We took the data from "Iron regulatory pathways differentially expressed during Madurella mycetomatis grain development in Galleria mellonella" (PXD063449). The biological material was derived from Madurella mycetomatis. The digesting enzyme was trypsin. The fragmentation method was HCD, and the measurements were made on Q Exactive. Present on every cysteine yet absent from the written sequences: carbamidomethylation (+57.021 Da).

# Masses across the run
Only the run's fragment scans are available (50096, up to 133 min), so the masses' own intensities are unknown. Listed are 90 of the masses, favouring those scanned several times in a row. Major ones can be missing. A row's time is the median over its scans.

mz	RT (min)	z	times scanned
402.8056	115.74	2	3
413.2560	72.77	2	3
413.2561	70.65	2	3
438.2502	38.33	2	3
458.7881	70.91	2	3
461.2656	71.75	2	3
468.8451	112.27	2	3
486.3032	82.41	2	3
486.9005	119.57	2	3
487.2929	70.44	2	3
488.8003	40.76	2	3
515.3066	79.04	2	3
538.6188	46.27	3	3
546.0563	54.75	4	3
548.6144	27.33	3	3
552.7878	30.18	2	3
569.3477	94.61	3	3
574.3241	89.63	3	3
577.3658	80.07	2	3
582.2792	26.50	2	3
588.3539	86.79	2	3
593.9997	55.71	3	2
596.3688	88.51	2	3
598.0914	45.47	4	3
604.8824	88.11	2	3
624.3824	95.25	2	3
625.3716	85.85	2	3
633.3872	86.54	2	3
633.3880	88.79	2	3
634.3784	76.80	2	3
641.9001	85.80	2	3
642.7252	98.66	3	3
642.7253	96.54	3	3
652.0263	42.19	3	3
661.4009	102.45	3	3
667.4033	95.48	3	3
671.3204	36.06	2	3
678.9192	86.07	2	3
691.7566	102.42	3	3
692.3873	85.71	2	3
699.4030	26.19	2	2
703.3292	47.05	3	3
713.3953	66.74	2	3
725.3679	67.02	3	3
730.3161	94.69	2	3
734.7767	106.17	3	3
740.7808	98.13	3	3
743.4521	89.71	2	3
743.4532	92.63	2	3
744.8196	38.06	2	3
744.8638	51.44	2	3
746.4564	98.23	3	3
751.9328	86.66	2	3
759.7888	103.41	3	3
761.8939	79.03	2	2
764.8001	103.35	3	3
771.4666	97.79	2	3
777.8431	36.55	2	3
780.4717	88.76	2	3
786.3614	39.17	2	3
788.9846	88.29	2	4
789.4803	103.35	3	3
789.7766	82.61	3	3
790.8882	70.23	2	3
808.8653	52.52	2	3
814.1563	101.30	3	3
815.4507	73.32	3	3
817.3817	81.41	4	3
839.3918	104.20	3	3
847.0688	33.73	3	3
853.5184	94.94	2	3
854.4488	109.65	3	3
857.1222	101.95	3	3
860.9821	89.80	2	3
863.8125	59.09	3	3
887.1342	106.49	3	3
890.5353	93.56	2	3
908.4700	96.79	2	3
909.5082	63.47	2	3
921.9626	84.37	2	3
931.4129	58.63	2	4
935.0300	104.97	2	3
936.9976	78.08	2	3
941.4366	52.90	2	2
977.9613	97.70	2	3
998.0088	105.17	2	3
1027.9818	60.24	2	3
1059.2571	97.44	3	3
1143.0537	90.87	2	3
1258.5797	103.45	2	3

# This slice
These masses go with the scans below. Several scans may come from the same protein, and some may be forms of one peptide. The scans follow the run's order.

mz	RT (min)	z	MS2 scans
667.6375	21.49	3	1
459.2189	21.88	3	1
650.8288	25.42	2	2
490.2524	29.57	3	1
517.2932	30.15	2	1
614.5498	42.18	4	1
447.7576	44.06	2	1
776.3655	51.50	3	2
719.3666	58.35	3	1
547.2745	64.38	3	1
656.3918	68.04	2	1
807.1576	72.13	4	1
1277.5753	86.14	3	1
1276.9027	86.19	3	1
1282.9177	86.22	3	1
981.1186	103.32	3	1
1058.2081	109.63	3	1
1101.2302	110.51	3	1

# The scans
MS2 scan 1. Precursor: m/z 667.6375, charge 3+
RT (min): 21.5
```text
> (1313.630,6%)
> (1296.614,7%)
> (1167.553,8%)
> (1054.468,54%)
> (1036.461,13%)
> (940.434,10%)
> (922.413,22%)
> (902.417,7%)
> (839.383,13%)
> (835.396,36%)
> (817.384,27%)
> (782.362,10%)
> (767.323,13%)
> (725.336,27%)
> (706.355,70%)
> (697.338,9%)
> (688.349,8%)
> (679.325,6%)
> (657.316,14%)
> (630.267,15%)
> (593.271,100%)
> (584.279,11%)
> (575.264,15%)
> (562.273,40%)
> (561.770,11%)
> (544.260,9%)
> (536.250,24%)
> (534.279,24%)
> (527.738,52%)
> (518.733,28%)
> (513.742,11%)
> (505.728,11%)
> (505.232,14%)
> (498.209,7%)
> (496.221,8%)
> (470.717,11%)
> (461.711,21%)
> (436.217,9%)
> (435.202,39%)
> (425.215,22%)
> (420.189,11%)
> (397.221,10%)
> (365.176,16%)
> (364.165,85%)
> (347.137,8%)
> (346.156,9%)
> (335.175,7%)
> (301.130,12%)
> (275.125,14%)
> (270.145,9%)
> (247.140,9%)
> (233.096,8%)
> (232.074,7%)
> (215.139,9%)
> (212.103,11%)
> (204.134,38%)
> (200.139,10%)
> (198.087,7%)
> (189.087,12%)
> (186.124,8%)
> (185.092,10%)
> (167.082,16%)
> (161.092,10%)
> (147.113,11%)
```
Marked peaks: 147.113 is y1, 186.124 is y2-H2O, 204.134 is y2, 233.096 is a2, 335.175 is y3, 657.316 is y14 2+, 902.417 is y9, 1313.630 is y14
Top hit: EMQGGPSPGSGLSHNSAAMGK with an M+1 precursor
ID confidence: moderate
Other contenders: none close
Source protein: Ras-like protein (MMYC01_204652, A0A175W2Q8), if the peptide is right

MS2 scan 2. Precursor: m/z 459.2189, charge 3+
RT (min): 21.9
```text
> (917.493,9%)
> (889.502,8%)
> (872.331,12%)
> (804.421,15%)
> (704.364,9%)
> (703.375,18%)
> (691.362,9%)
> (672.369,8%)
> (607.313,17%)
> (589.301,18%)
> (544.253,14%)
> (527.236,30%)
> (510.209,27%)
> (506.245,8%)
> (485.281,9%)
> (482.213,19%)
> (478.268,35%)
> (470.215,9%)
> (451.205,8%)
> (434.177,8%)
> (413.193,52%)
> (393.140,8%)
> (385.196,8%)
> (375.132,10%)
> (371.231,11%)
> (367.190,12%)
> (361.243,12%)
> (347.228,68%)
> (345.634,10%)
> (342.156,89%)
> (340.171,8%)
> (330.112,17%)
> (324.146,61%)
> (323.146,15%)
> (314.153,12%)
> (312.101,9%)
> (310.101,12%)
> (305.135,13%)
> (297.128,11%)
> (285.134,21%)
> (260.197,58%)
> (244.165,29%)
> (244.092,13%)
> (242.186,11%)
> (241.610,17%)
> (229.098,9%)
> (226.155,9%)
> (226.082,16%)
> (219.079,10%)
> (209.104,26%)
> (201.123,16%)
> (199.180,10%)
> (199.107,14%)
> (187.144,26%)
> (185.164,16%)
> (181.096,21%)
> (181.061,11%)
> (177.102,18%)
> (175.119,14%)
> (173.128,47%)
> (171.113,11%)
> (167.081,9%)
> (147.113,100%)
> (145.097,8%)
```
Marked peaks: none
Top hit: no peptide assigned

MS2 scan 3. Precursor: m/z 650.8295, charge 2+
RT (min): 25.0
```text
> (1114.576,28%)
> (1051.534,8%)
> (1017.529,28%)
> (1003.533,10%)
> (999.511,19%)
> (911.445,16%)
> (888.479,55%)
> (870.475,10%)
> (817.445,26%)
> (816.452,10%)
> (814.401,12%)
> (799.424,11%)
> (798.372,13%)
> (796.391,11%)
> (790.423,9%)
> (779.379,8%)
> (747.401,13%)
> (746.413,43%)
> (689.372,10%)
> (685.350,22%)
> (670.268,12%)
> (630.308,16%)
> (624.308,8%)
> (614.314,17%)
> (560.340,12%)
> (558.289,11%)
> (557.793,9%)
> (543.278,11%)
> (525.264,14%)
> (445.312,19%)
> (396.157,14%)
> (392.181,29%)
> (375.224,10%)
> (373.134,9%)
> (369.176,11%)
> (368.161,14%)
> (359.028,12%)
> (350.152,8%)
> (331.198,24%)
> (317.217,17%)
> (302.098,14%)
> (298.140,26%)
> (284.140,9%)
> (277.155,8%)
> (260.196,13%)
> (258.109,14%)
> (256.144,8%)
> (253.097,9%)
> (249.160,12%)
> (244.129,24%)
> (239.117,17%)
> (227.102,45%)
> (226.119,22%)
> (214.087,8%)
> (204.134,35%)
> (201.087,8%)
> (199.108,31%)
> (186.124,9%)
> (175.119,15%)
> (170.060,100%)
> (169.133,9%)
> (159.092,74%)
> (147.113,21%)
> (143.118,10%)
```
Marked peaks: 147.113 is y1, 159.092 is imm(W), 186.124 is y2-H2O, 204.134 is y2, 256.144 is a2, 258.109 is int(AGE), 284.140 is b2, 298.140 is int(PEA), 302.098 is int(GED), 317.217 is y3, 369.176 is int(PEAA), 373.134 is int(AGED), 445.312 is y4, 557.793 is y11 2+, 560.340 is y5, 689.372 is y6, 746.413 is y7, 799.424 is y8-H2O, 817.445 is y8, 870.475 is y9-H2O, 888.479 is y9, 999.511 is y10-H2O, 1017.529 is y10, 1114.576 is y11
Top hit: WPEAAGEDKLGK
ID confidence: very high
Other contenders: none close
Source protein: glutamine--tRNA ligase (MMYC01_209949, A0A175VT20)

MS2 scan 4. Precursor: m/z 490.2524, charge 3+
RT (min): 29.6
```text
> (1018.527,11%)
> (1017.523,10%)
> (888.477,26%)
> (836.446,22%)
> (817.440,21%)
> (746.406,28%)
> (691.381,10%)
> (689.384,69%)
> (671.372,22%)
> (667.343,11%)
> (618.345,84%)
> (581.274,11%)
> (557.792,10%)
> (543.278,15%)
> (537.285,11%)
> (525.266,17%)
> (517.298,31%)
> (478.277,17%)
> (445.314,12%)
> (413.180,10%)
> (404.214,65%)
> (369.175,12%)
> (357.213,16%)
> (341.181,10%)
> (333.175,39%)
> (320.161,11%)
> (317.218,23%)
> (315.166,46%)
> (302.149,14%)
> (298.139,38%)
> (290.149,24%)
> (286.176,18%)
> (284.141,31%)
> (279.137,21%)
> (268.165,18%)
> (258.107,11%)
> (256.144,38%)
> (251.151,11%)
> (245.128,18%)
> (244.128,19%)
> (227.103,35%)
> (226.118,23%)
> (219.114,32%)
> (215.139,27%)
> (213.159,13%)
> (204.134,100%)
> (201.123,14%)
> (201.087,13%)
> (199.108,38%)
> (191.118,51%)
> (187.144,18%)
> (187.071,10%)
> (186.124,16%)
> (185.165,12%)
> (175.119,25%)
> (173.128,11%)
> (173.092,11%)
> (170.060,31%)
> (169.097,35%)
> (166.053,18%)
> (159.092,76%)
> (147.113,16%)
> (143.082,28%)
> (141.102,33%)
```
Compared with scan 3, the neutral mass is about 168.09 Da heavier. Recurring here: that scan's y3, y4, y6, y7, y8, y9, y10 and y11 2+.
Marked peaks: 141.102 is a2, 147.113 is y1, 159.092 is imm(W), 169.097 is b2, 186.124 is y2-H2O, 204.134 is y2, 258.107 is int(AGE), 298.139 is int(PEA), 317.218 is y3, 357.213 is int(DKL), 369.175 is int(PEAA), 413.180 is int(WPE), 445.314 is y4, 557.792 is y11 2+, 581.274 is b5, 671.372 is y6-H2O, 689.384 is y6, 746.406 is y7, 817.440 is y8, 888.477 is y9, 1017.523 is y10, 1018.527 is y10 iso1
Top hit: APWPEAAGEDKLGK
ID confidence: very high
Other contenders: none close
Source protein: glutamine--tRNA ligase (MMYC01_209949, A0A175VT20)
Likely interfering peptide: AAFATLAEGK [z=2] - 143.082 is b2, 290.149 is b3, 333.175 is y3, 404.214 is y4, 517.298 is y5, 618.345 is y6, 836.446 is y8

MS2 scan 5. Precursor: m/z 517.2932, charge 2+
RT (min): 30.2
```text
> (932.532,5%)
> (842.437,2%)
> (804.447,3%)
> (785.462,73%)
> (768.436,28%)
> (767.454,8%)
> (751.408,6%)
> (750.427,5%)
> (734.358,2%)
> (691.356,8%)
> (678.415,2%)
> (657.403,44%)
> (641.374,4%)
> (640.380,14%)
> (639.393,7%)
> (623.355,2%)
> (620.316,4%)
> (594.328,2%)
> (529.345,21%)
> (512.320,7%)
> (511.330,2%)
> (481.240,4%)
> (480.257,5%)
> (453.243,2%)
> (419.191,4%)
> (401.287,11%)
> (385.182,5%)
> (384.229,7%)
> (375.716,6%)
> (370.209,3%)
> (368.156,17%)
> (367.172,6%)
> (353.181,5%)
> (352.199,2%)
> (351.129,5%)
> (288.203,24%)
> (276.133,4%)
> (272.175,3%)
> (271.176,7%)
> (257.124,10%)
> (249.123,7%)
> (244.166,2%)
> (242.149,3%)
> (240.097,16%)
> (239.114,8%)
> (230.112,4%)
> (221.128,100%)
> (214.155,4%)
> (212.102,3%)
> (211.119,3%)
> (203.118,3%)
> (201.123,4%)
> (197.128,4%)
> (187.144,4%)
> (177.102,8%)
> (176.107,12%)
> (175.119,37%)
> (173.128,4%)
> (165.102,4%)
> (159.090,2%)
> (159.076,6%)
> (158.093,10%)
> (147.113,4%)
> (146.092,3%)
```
Marked peaks: 158.093 is y1-NH3, 175.119 is y1, 214.155 is int(QI-CO), 221.128 is a2, 242.149 is int(QI), 249.123 is b2, 257.124 is int(QQ), 271.176 is y2-NH3, 276.133 is int(FQ), 288.203 is y2, 370.209 is int(QQI), 385.182 is int(QQQ), 401.287 is y3, 512.320 is y4-NH3, 529.345 is y4, 640.380 is y5-NH3, 657.403 is y5, 768.436 is y6-NH3, 785.462 is y6, 842.437 is b7-NH3, 932.532 is y7
Top hit: TFQQQILR
ID confidence: very high
Other contenders: none close
Source protein: Ras-like protein (MMYC01_204652, A0A175W2Q8)

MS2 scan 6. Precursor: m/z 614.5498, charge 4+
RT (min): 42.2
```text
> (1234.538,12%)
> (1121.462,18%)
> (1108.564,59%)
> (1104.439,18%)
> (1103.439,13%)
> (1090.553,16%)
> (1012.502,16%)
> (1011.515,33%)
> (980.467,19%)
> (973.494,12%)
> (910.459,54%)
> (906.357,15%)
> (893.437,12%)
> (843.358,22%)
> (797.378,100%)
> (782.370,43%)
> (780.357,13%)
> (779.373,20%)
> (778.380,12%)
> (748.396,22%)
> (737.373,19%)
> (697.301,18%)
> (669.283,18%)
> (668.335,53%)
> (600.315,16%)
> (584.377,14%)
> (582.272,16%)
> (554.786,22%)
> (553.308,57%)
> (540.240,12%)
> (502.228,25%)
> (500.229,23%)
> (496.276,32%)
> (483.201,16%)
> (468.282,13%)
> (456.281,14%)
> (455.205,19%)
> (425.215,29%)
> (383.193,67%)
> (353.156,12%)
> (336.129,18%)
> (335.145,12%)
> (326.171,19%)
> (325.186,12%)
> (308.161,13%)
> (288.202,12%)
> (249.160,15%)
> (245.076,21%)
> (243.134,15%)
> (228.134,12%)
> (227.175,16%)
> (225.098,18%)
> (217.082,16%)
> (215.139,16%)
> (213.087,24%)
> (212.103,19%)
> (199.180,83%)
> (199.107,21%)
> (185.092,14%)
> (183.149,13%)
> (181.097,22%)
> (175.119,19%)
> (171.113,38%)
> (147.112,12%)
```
Marked peaks: 147.112 is y1, 199.180 is a2, 227.175 is b2, 335.145 is int(QSH-H2O), 353.156 is int(QSH), 553.308 is y4, 554.786 is y9 2+, 668.335 is y5, 779.373 is y6-H2O, 780.357 is y6-NH3, 797.378 is y6, 893.437 is y7-NH3, 910.459 is y7, 1011.515 is y8, 1090.553 is y9-H2O, 1108.564 is y9
Top hit: LIQSHFVDEYDPTIEDSYRK
ID confidence: high
Other contenders: none close
Source protein: Ras-like protein (MMYC01_204652, A0A175W2Q8)

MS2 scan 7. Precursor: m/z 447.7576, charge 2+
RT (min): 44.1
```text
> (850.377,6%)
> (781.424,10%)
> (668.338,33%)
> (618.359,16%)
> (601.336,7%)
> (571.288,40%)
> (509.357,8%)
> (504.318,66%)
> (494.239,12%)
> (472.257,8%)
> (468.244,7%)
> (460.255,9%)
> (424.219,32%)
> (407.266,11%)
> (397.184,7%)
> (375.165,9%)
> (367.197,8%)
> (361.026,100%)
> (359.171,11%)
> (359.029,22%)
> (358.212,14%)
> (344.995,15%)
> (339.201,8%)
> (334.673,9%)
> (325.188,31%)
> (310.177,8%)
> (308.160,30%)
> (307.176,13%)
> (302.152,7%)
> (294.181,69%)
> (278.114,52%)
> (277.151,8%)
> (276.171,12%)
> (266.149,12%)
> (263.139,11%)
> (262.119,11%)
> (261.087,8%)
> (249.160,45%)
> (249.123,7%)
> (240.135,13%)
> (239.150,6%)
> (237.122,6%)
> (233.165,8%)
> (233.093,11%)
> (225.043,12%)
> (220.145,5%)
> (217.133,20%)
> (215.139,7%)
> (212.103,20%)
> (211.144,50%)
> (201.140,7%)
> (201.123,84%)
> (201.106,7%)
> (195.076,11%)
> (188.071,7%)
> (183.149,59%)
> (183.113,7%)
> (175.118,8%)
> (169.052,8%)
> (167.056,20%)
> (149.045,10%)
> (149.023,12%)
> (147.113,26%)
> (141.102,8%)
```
Marked peaks: 147.113 is y1, 249.160 is a2, 276.171 is y2-H2O, 294.181 is y2, 325.188 is int(NPL), 358.212 is int(PLF), 375.165 is int(YNP), 407.266 is y3, 472.257 is int(NPLF), 504.318 is y4, 601.336 is b5, 618.359 is y5, 781.424 is y6
Top hit: IYNPLFK
ID confidence: very high
Other contenders: none close
Source protein: glutamine--tRNA ligase (MMYC01_209949, A0A175VT20)
Likely interfering peptide: DLPFGGYK [z=2] - 310.177 is y2, 367.197 is y3, 424.219 is y4, 571.288 is y5, 668.338 is y6

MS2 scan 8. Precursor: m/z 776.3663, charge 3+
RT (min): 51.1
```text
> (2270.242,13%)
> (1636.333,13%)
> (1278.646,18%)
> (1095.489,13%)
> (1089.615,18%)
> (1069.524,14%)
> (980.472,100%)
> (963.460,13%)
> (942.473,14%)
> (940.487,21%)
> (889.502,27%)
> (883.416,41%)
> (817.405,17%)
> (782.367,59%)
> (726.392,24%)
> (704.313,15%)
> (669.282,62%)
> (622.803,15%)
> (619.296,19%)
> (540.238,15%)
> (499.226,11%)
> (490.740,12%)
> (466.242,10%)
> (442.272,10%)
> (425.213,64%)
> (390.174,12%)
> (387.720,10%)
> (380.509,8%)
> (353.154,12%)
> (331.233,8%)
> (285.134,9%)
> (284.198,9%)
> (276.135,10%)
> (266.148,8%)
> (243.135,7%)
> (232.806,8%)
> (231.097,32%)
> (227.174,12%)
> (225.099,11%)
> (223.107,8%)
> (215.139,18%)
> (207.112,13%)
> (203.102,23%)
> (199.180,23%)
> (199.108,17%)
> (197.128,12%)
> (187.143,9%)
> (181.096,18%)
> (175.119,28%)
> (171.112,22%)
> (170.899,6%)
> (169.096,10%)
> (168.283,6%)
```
Compared with scan 6, this peptide measures about 128.09 Da lighter. Recurring here: that scan's b2. Moved by the same mass: that scan's y4 to 425.213 (y3 here), y5 to 540.238 (y4 here), y6 to 669.282 (y5 here), y7 to 782.367 (y6 here), y8 to 883.416 (y7 here).
Marked peaks: 171.112 is int(PT-CO), 175.119 is y1, 181.096 is int(PT-H2O), 187.143 is int(TI-CO), 197.128 is int(TI-H2O), 199.108 is int(PT), 199.180 is a2, 215.139 is int(TI), 225.099 is int(SH), 227.174 is b2, 243.135 is int(IE), 285.134 is int(HF), 353.154 is int(QSH), 425.213 is y3, 442.272 is b4, 466.242 is int(IQSH), 490.740 is y8 2+, 499.226 is int(HFVD), 540.238 is y4, 669.282 is y5, 726.392 is b6, 782.367 is y6, 883.416 is y7, 940.487 is b8, 980.472 is y8, 1069.524 is b9, 1095.489 is y9
Top hit: LIQSHFVDEYDPTIEDSYR
ID confidence: very high
Other contenders: none close
Source protein: Ras-like protein (MMYC01_204652, A0A175W2Q8)

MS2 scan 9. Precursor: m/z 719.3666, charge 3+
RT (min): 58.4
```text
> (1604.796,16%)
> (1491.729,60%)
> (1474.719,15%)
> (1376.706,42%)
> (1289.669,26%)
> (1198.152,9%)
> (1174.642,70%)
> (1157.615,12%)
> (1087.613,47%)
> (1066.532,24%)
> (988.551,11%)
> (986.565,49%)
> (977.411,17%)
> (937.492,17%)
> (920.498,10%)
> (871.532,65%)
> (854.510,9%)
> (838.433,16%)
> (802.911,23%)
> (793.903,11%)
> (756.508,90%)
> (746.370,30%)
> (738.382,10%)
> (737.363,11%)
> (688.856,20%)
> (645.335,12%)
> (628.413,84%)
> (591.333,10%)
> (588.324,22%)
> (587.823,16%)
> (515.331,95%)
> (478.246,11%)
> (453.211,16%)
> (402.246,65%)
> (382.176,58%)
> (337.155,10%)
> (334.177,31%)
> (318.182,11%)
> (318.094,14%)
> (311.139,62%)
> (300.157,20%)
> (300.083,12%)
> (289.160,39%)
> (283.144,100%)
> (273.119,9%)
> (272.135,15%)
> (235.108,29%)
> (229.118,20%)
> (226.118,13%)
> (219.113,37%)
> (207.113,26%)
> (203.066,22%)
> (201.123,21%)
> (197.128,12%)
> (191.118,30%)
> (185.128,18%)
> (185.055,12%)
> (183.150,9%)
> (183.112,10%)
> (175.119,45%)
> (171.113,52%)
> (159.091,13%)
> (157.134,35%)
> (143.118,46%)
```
Marked peaks: 143.118 is a2, 157.134 is int(AL-CO), 171.113 is b2, 175.119 is y1, 185.055 is int(DS-H2O), 185.128 is int(AL), 191.118 is int(FA-CO), 201.123 is int(LD-CO), 203.066 is int(DS), 207.113 is int(AY-CO), 219.113 is int(FA), 229.118 is int(LD), 235.108 is int(AY), 272.135 is y2-NH3, 283.144 is int(YF-CO), 289.160 is y2, 300.083 is int(DSD-H2O), 300.157 is int(ALD), 311.139 is int(YF), 318.094 is int(DSD), 334.177 is b3, 382.176 is int(AYF), 402.246 is y3, 453.211 is int(AYFA), 515.331 is y4, 587.823 is y10 2+, 588.324 is y10 2+ iso1, 628.413 is y5, 645.335 is y11 2+, 688.856 is y12 2+, 737.363 is y13-H2O 2+, 746.370 is y13 2+, 756.508 is y6, 793.903 is y14-H2O 2+, 802.911 is y14 2+, 838.433 is y15 2+, 854.510 is y7-NH3, 871.532 is y7, 986.565 is y8, 1087.613 is y9, 1157.615 is y10-NH3, 1174.642 is y10, 1289.669 is y11, 1376.706 is y12, 1474.719 is y13-NH3, 1491.729 is y13, 1604.796 is y14
Top hit: VAYFALDSDSTDDKIILNR
ID confidence: very high
Other contenders: none close
Source protein: glutamine--tRNA ligase (MMYC01_209949, A0A175VT20)

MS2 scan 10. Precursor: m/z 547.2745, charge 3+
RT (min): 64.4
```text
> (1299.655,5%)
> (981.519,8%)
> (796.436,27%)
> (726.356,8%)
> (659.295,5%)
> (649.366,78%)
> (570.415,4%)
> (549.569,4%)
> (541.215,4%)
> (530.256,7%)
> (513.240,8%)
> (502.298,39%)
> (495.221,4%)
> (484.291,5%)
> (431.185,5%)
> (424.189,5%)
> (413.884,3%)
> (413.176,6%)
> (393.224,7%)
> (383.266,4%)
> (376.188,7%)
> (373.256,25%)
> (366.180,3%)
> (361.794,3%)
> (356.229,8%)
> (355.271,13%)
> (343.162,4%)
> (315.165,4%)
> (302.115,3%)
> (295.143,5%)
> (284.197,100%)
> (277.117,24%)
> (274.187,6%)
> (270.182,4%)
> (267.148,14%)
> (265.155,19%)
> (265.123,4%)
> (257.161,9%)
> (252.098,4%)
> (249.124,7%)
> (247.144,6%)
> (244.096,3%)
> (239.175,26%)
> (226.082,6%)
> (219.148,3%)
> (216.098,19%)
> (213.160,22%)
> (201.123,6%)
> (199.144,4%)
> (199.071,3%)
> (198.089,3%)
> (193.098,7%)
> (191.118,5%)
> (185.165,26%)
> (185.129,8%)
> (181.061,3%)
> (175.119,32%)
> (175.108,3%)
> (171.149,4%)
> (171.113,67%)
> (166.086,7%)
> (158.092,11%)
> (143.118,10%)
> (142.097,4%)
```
Marked peaks: 158.092 is y1-NH3, 175.119 is y1, 198.089 is b2-H2O, 199.071 is b2-NH3, 216.098 is b2, 257.161 is y2-NH3, 274.187 is y2, 315.165 is int(TNV), 343.162 is int(NVE), 356.229 is y3-NH3, 366.180 is int(AFF), 373.256 is y3, 376.188 is int(FEV), 413.176 is b4-H2O, 424.189 is int(FFE), 431.185 is b4, 484.291 is y4-H2O, 495.221 is int(AFFE), 502.298 is y4, 530.256 is b5, 649.366 is y5, 659.295 is b6, 796.436 is y6, 981.519 is y8
Top hit: TNTNVENAFFEVVR
ID confidence: very high
Other contenders: none close
Source protein: Ras-like protein (MMYC01_204652, A0A175W2Q8)

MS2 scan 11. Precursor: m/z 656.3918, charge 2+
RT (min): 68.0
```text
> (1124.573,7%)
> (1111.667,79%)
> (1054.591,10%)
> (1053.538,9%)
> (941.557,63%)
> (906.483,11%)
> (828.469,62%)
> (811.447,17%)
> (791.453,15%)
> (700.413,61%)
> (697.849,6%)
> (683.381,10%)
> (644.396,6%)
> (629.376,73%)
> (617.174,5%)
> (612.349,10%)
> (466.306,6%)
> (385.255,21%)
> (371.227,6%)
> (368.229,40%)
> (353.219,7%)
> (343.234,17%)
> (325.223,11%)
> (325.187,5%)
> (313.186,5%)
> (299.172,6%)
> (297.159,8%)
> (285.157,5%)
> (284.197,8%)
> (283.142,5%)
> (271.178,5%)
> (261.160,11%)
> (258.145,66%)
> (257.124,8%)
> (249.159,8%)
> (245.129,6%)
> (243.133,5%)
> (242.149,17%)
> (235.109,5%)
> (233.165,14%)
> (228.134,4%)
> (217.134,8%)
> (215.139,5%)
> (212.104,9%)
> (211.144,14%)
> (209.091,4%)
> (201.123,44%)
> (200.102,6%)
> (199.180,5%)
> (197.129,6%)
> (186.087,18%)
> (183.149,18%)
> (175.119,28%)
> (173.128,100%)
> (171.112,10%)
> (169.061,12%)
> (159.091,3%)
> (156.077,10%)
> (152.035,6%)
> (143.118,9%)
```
Marked peaks: 143.118 is int(GL-CO), 171.112 is int(GL), 173.128 is a2, 175.119 is y1, 183.149 is int(PI-CO), 200.102 is int(QA), 201.123 is b2, 211.144 is int(PI), 217.134 is int(PF-CO), 242.149 is int(LQ), 245.129 is int(PF), 258.145 is b3, 271.178 is y2-NH3, 284.197 is int(GLL), 313.186 is int(LQA), 343.234 is a4, 353.219 is b4-H2O, 368.229 is y3-NH3, 371.227 is b4, 385.255 is y3, 466.306 is b5-H2O, 612.349 is y5-NH3, 629.376 is y5, 683.381 is y6-NH3, 700.413 is y6, 811.447 is y7-NH3, 828.469 is y7, 941.557 is y8, 1111.667 is y10
Top hit: TVGLLQAPFPIR
ID confidence: very high
Other contenders: none close
Source protein: glutamine--tRNA ligase (MMYC01_209949, A0A175VT20)

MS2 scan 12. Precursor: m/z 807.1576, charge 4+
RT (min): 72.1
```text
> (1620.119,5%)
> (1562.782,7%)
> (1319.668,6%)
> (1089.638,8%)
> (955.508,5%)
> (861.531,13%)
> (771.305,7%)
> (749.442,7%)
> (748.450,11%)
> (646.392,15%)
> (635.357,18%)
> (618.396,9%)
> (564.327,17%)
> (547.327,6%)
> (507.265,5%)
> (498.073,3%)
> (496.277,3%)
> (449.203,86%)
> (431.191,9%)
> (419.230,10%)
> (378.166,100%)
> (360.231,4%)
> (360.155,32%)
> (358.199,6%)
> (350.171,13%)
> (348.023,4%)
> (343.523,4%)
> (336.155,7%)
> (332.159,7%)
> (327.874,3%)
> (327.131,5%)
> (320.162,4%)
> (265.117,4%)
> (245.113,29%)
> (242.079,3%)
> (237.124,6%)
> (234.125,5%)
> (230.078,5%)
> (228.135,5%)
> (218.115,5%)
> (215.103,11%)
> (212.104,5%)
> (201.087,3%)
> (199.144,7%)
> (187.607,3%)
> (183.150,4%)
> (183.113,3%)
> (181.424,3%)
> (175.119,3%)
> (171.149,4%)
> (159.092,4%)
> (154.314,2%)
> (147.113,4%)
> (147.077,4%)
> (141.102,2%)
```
Marked peaks: none
Top hit: unknown

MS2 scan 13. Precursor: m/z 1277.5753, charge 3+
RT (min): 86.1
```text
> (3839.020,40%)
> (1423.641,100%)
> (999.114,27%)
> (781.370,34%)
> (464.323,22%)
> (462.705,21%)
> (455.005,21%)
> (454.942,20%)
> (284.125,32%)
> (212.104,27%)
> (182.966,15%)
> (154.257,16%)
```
Marked peaks: 284.125 is int(PDA), 781.370 is y7, 1423.641 is y13
Top hit: SENPASAEGGFLNDVNPESEVVYPDAMVESGFDEVK with an M+2 precursor
ID confidence: low
Other contenders: none close
Source protein: glutamine--tRNA ligase (MMYC01_209949, A0A175VT20), if the peptide is right

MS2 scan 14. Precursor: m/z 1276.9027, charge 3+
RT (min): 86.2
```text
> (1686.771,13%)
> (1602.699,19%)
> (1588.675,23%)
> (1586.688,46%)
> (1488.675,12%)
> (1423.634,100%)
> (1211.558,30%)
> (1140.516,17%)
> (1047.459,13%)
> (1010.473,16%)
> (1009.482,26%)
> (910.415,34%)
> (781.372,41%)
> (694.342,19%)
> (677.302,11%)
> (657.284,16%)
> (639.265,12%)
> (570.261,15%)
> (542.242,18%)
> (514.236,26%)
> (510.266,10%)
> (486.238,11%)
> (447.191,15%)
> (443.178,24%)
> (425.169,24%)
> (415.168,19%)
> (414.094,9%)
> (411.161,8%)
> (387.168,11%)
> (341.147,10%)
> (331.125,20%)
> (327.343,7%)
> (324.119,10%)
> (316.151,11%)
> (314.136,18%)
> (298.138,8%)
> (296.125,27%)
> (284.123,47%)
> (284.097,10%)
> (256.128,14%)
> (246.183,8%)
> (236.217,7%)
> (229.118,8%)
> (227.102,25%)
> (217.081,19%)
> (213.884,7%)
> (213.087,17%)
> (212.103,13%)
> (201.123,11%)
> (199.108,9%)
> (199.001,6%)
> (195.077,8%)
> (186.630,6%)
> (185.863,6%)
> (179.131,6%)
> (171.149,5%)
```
Marked peaks: 199.108 is int(PE-CO), 201.123 is int(EV-CO), 212.103 is int(NP), 213.087 is int(PD), 217.081 is b2, 227.102 is int(PE), 229.118 is int(EV), 246.183 is y2, 256.128 is int(PAS), 284.123 is int(PDA), 296.125 is int(PES-H2O), 298.138 is int(SEV-H2O), 314.136 is int(PES), 316.151 is int(SEV), 331.125 is b3, 341.147 is int(ENP), 443.178 is int(PESE), 447.191 is int(MVES), 514.236 is int(PDAMV), 542.242 is int(PESEV), 657.284 is b7, 694.342 is y6, 781.372 is y7, 910.415 is y8, 1009.482 is y9, 1140.516 is y10, 1211.558 is y11, 1423.634 is y13, 1586.688 is y14, 1602.699 is b16
Top hit: SENPASAEGGFLNDVNPESEVVYPDAMVESGFDEVK
ID confidence: high
Other contenders: none close
Source protein: glutamine--tRNA ligase (MMYC01_209949, A0A175VT20)

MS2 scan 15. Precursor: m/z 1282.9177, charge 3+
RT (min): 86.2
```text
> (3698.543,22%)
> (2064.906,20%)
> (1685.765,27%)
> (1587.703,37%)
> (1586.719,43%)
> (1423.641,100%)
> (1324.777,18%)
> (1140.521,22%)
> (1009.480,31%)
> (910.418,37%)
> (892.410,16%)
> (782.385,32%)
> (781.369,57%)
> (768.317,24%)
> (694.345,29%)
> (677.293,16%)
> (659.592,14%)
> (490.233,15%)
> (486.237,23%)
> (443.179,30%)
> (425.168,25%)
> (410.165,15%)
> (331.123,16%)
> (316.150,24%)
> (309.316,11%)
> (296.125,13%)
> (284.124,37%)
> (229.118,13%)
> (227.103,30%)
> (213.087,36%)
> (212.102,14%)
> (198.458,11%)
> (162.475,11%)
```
Marked peaks: 212.102 is int(NP), 213.087 is int(PD), 229.118 is int(EV), 284.124 is int(PDA), 316.150 is int(SEV), 331.123 is b3, 410.165 is b4-H2O, 694.345 is y6, 768.317 is b8-H2O, 781.369 is y7, 892.410 is y8-H2O, 910.418 is y8, 1009.480 is y9, 1140.521 is y10, 1423.641 is y13, 1586.719 is y14, 1685.765 is y15, 3698.543 is b35
Top hit: SENPASAEGGFLNDVNP(+15.99)ESEVVYPDAMVESGFDEVK with an M+2 precursor
ID confidence: moderate
Other contenders: SENP(+15.99)ASAEGGFLNDVNPESEVVYPDAMVESGFDEVK with an M+2 precursor - very low
Too few site-determining ions to place the modification firmly.
Source protein: glutamine--tRNA ligase (MMYC01_209949, A0A175VT20)

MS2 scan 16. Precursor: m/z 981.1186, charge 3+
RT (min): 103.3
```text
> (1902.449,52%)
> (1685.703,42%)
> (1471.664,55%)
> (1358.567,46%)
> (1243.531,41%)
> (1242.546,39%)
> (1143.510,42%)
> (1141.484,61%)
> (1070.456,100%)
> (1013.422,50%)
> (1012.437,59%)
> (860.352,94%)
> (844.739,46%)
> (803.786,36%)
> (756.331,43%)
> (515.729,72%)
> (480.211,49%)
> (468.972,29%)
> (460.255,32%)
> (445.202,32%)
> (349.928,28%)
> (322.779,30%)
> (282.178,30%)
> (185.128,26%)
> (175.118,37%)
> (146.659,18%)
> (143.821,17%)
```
Marked peaks: none
Top hit: unidentified

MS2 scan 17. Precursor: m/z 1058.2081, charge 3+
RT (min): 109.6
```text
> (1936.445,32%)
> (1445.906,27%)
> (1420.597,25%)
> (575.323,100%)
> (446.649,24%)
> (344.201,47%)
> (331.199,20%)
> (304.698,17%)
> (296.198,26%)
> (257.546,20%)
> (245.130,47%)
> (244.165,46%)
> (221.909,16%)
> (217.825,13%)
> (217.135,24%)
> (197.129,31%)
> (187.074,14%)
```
Marked peaks: 197.129 is int(PV), 217.135 is a2, 244.165 is y2, 245.130 is b2, 296.198 is int(VPV), 331.199 is y3, 344.201 is b3, 575.323 is y5
Top hit: MLVLDPVPVVIEDADEFDGTEITVPFSPK
ID confidence: low
Other contenders: none close
Source protein: glutamine--tRNA ligase (MMYC01_209949, A0A175VT20), if the peptide is right

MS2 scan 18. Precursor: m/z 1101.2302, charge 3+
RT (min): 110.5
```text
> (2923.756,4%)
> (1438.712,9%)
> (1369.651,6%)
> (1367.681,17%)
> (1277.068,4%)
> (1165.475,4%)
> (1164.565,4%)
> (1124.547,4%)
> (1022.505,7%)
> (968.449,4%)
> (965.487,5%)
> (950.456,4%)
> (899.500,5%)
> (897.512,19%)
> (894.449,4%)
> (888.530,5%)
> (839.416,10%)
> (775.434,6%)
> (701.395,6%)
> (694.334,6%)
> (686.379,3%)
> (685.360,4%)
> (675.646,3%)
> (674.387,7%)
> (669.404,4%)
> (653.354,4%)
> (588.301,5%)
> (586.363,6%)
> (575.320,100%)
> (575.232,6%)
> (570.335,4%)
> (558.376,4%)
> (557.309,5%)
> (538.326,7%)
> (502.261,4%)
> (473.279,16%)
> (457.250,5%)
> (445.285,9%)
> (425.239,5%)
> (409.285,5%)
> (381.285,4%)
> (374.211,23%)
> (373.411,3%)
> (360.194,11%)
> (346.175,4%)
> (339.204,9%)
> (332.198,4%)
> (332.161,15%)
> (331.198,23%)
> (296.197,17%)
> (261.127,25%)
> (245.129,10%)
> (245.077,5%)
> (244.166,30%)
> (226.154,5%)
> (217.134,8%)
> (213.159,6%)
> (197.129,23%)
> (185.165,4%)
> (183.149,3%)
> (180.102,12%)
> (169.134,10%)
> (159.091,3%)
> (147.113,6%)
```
Marked peaks: 147.113 is y1, 185.165 is int(LV-CO), 197.129 is b2-CH4SO, 213.159 is int(LV), 217.134 is int(PF-CO), 226.154 is y2-H2O, 244.166 is y2, 245.077 is int(ED), 245.129 is int(PF), 261.127 is b2, 296.197 is int(VPV), 331.198 is y3, 332.161 is int(PFS), 360.194 is int(M(+15.99)LV), 374.211 is b3, 425.239 is int(VLDP), 445.285 is a4, 473.279 is b4, 538.326 is int(PVVIE), 557.309 is y5-H2O, 575.320 is y5, 586.363 is b5, 653.354 is int(PVVIED), 674.387 is y6, 701.395 is b6, 775.434 is y7, 897.512 is b8
Top hit: LM(+15.99)LVLDPVPVVIEDADEFDGTEITVPFSPK
ID confidence: high
Other contenders: none close
Source protein: glutamine--tRNA ligase (MMYC01_209949, A0A175VT20)

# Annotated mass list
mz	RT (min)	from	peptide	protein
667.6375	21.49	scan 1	EMQGGPSPGSGLSHNSAAMGK with an M+1 precursor (uncertain)	Ras-like protein (A0A175W2Q8), if the peptide is right
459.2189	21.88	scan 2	unassigned	-
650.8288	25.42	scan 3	WPEAAGEDKLGK	glutamine--tRNA ligase (A0A175VT20)
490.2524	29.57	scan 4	APWPEAAGEDKLGK	glutamine--tRNA ligase (A0A175VT20)
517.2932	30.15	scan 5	TFQQQILR	Ras-like protein (A0A175W2Q8)
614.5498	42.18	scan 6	LIQSHFVDEYDPTIEDSYRK	Ras-like protein (A0A175W2Q8)
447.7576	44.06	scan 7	IYNPLFK	glutamine--tRNA ligase (A0A175VT20)
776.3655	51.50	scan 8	LIQSHFVDEYDPTIEDSYR	Ras-like protein (A0A175W2Q8)
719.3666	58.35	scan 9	VAYFALDSDSTDDKIILNR	glutamine--tRNA ligase (A0A175VT20)
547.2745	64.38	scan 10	TNTNVENAFFEVVR	Ras-like protein (A0A175W2Q8)
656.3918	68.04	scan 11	TVGLLQAPFPIR	glutamine--tRNA ligase (A0A175VT20)
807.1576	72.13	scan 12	unassigned	-
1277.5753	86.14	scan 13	SENPASAEGGFLNDVNPESEVVYPDAMVESGFDEVK with an M+2 precursor (uncertain)	glutamine--tRNA ligase (A0A175VT20), if the peptide is right
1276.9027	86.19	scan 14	SENPASAEGGFLNDVNPESEVVYPDAMVESGFDEVK	glutamine--tRNA ligase (A0A175VT20)
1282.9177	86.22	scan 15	SENPASAEGGFLNDVNP(+15.99)ESEVVYPDAMVESGFDEVK with an M+2 precursor (site uncertain)	glutamine--tRNA ligase (A0A175VT20)
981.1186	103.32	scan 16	unassigned	-
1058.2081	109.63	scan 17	MLVLDPVPVVIEDADEFDGTEITVPFSPK (uncertain)	glutamine--tRNA ligase (A0A175VT20), if the peptide is right
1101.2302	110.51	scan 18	LM(+15.99)LVLDPVPVVIEDADEFDGTEITVPFSPK	glutamine--tRNA ligase (A0A175VT20)

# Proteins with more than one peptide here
- Scans 3, 4, 7, 9, 11, 14, 15 and 18: 7 peptides of glutamine--tRNA ligase (MMYC01_209949, A0A175VT20). These scans cover residues 399-428, 466-477, 525-567, 570-583 and 596-614 of its 625 residues. Scans 13 and 17 may belong here too.
- Scans 5, 6, 8 and 10: 4 peptides of Ras-like protein (MMYC01_204652, A0A175W2Q8). These scans cover residues 28-47, 100-107 and 172-185 of its 232 residues. Scan 1 may belong here too.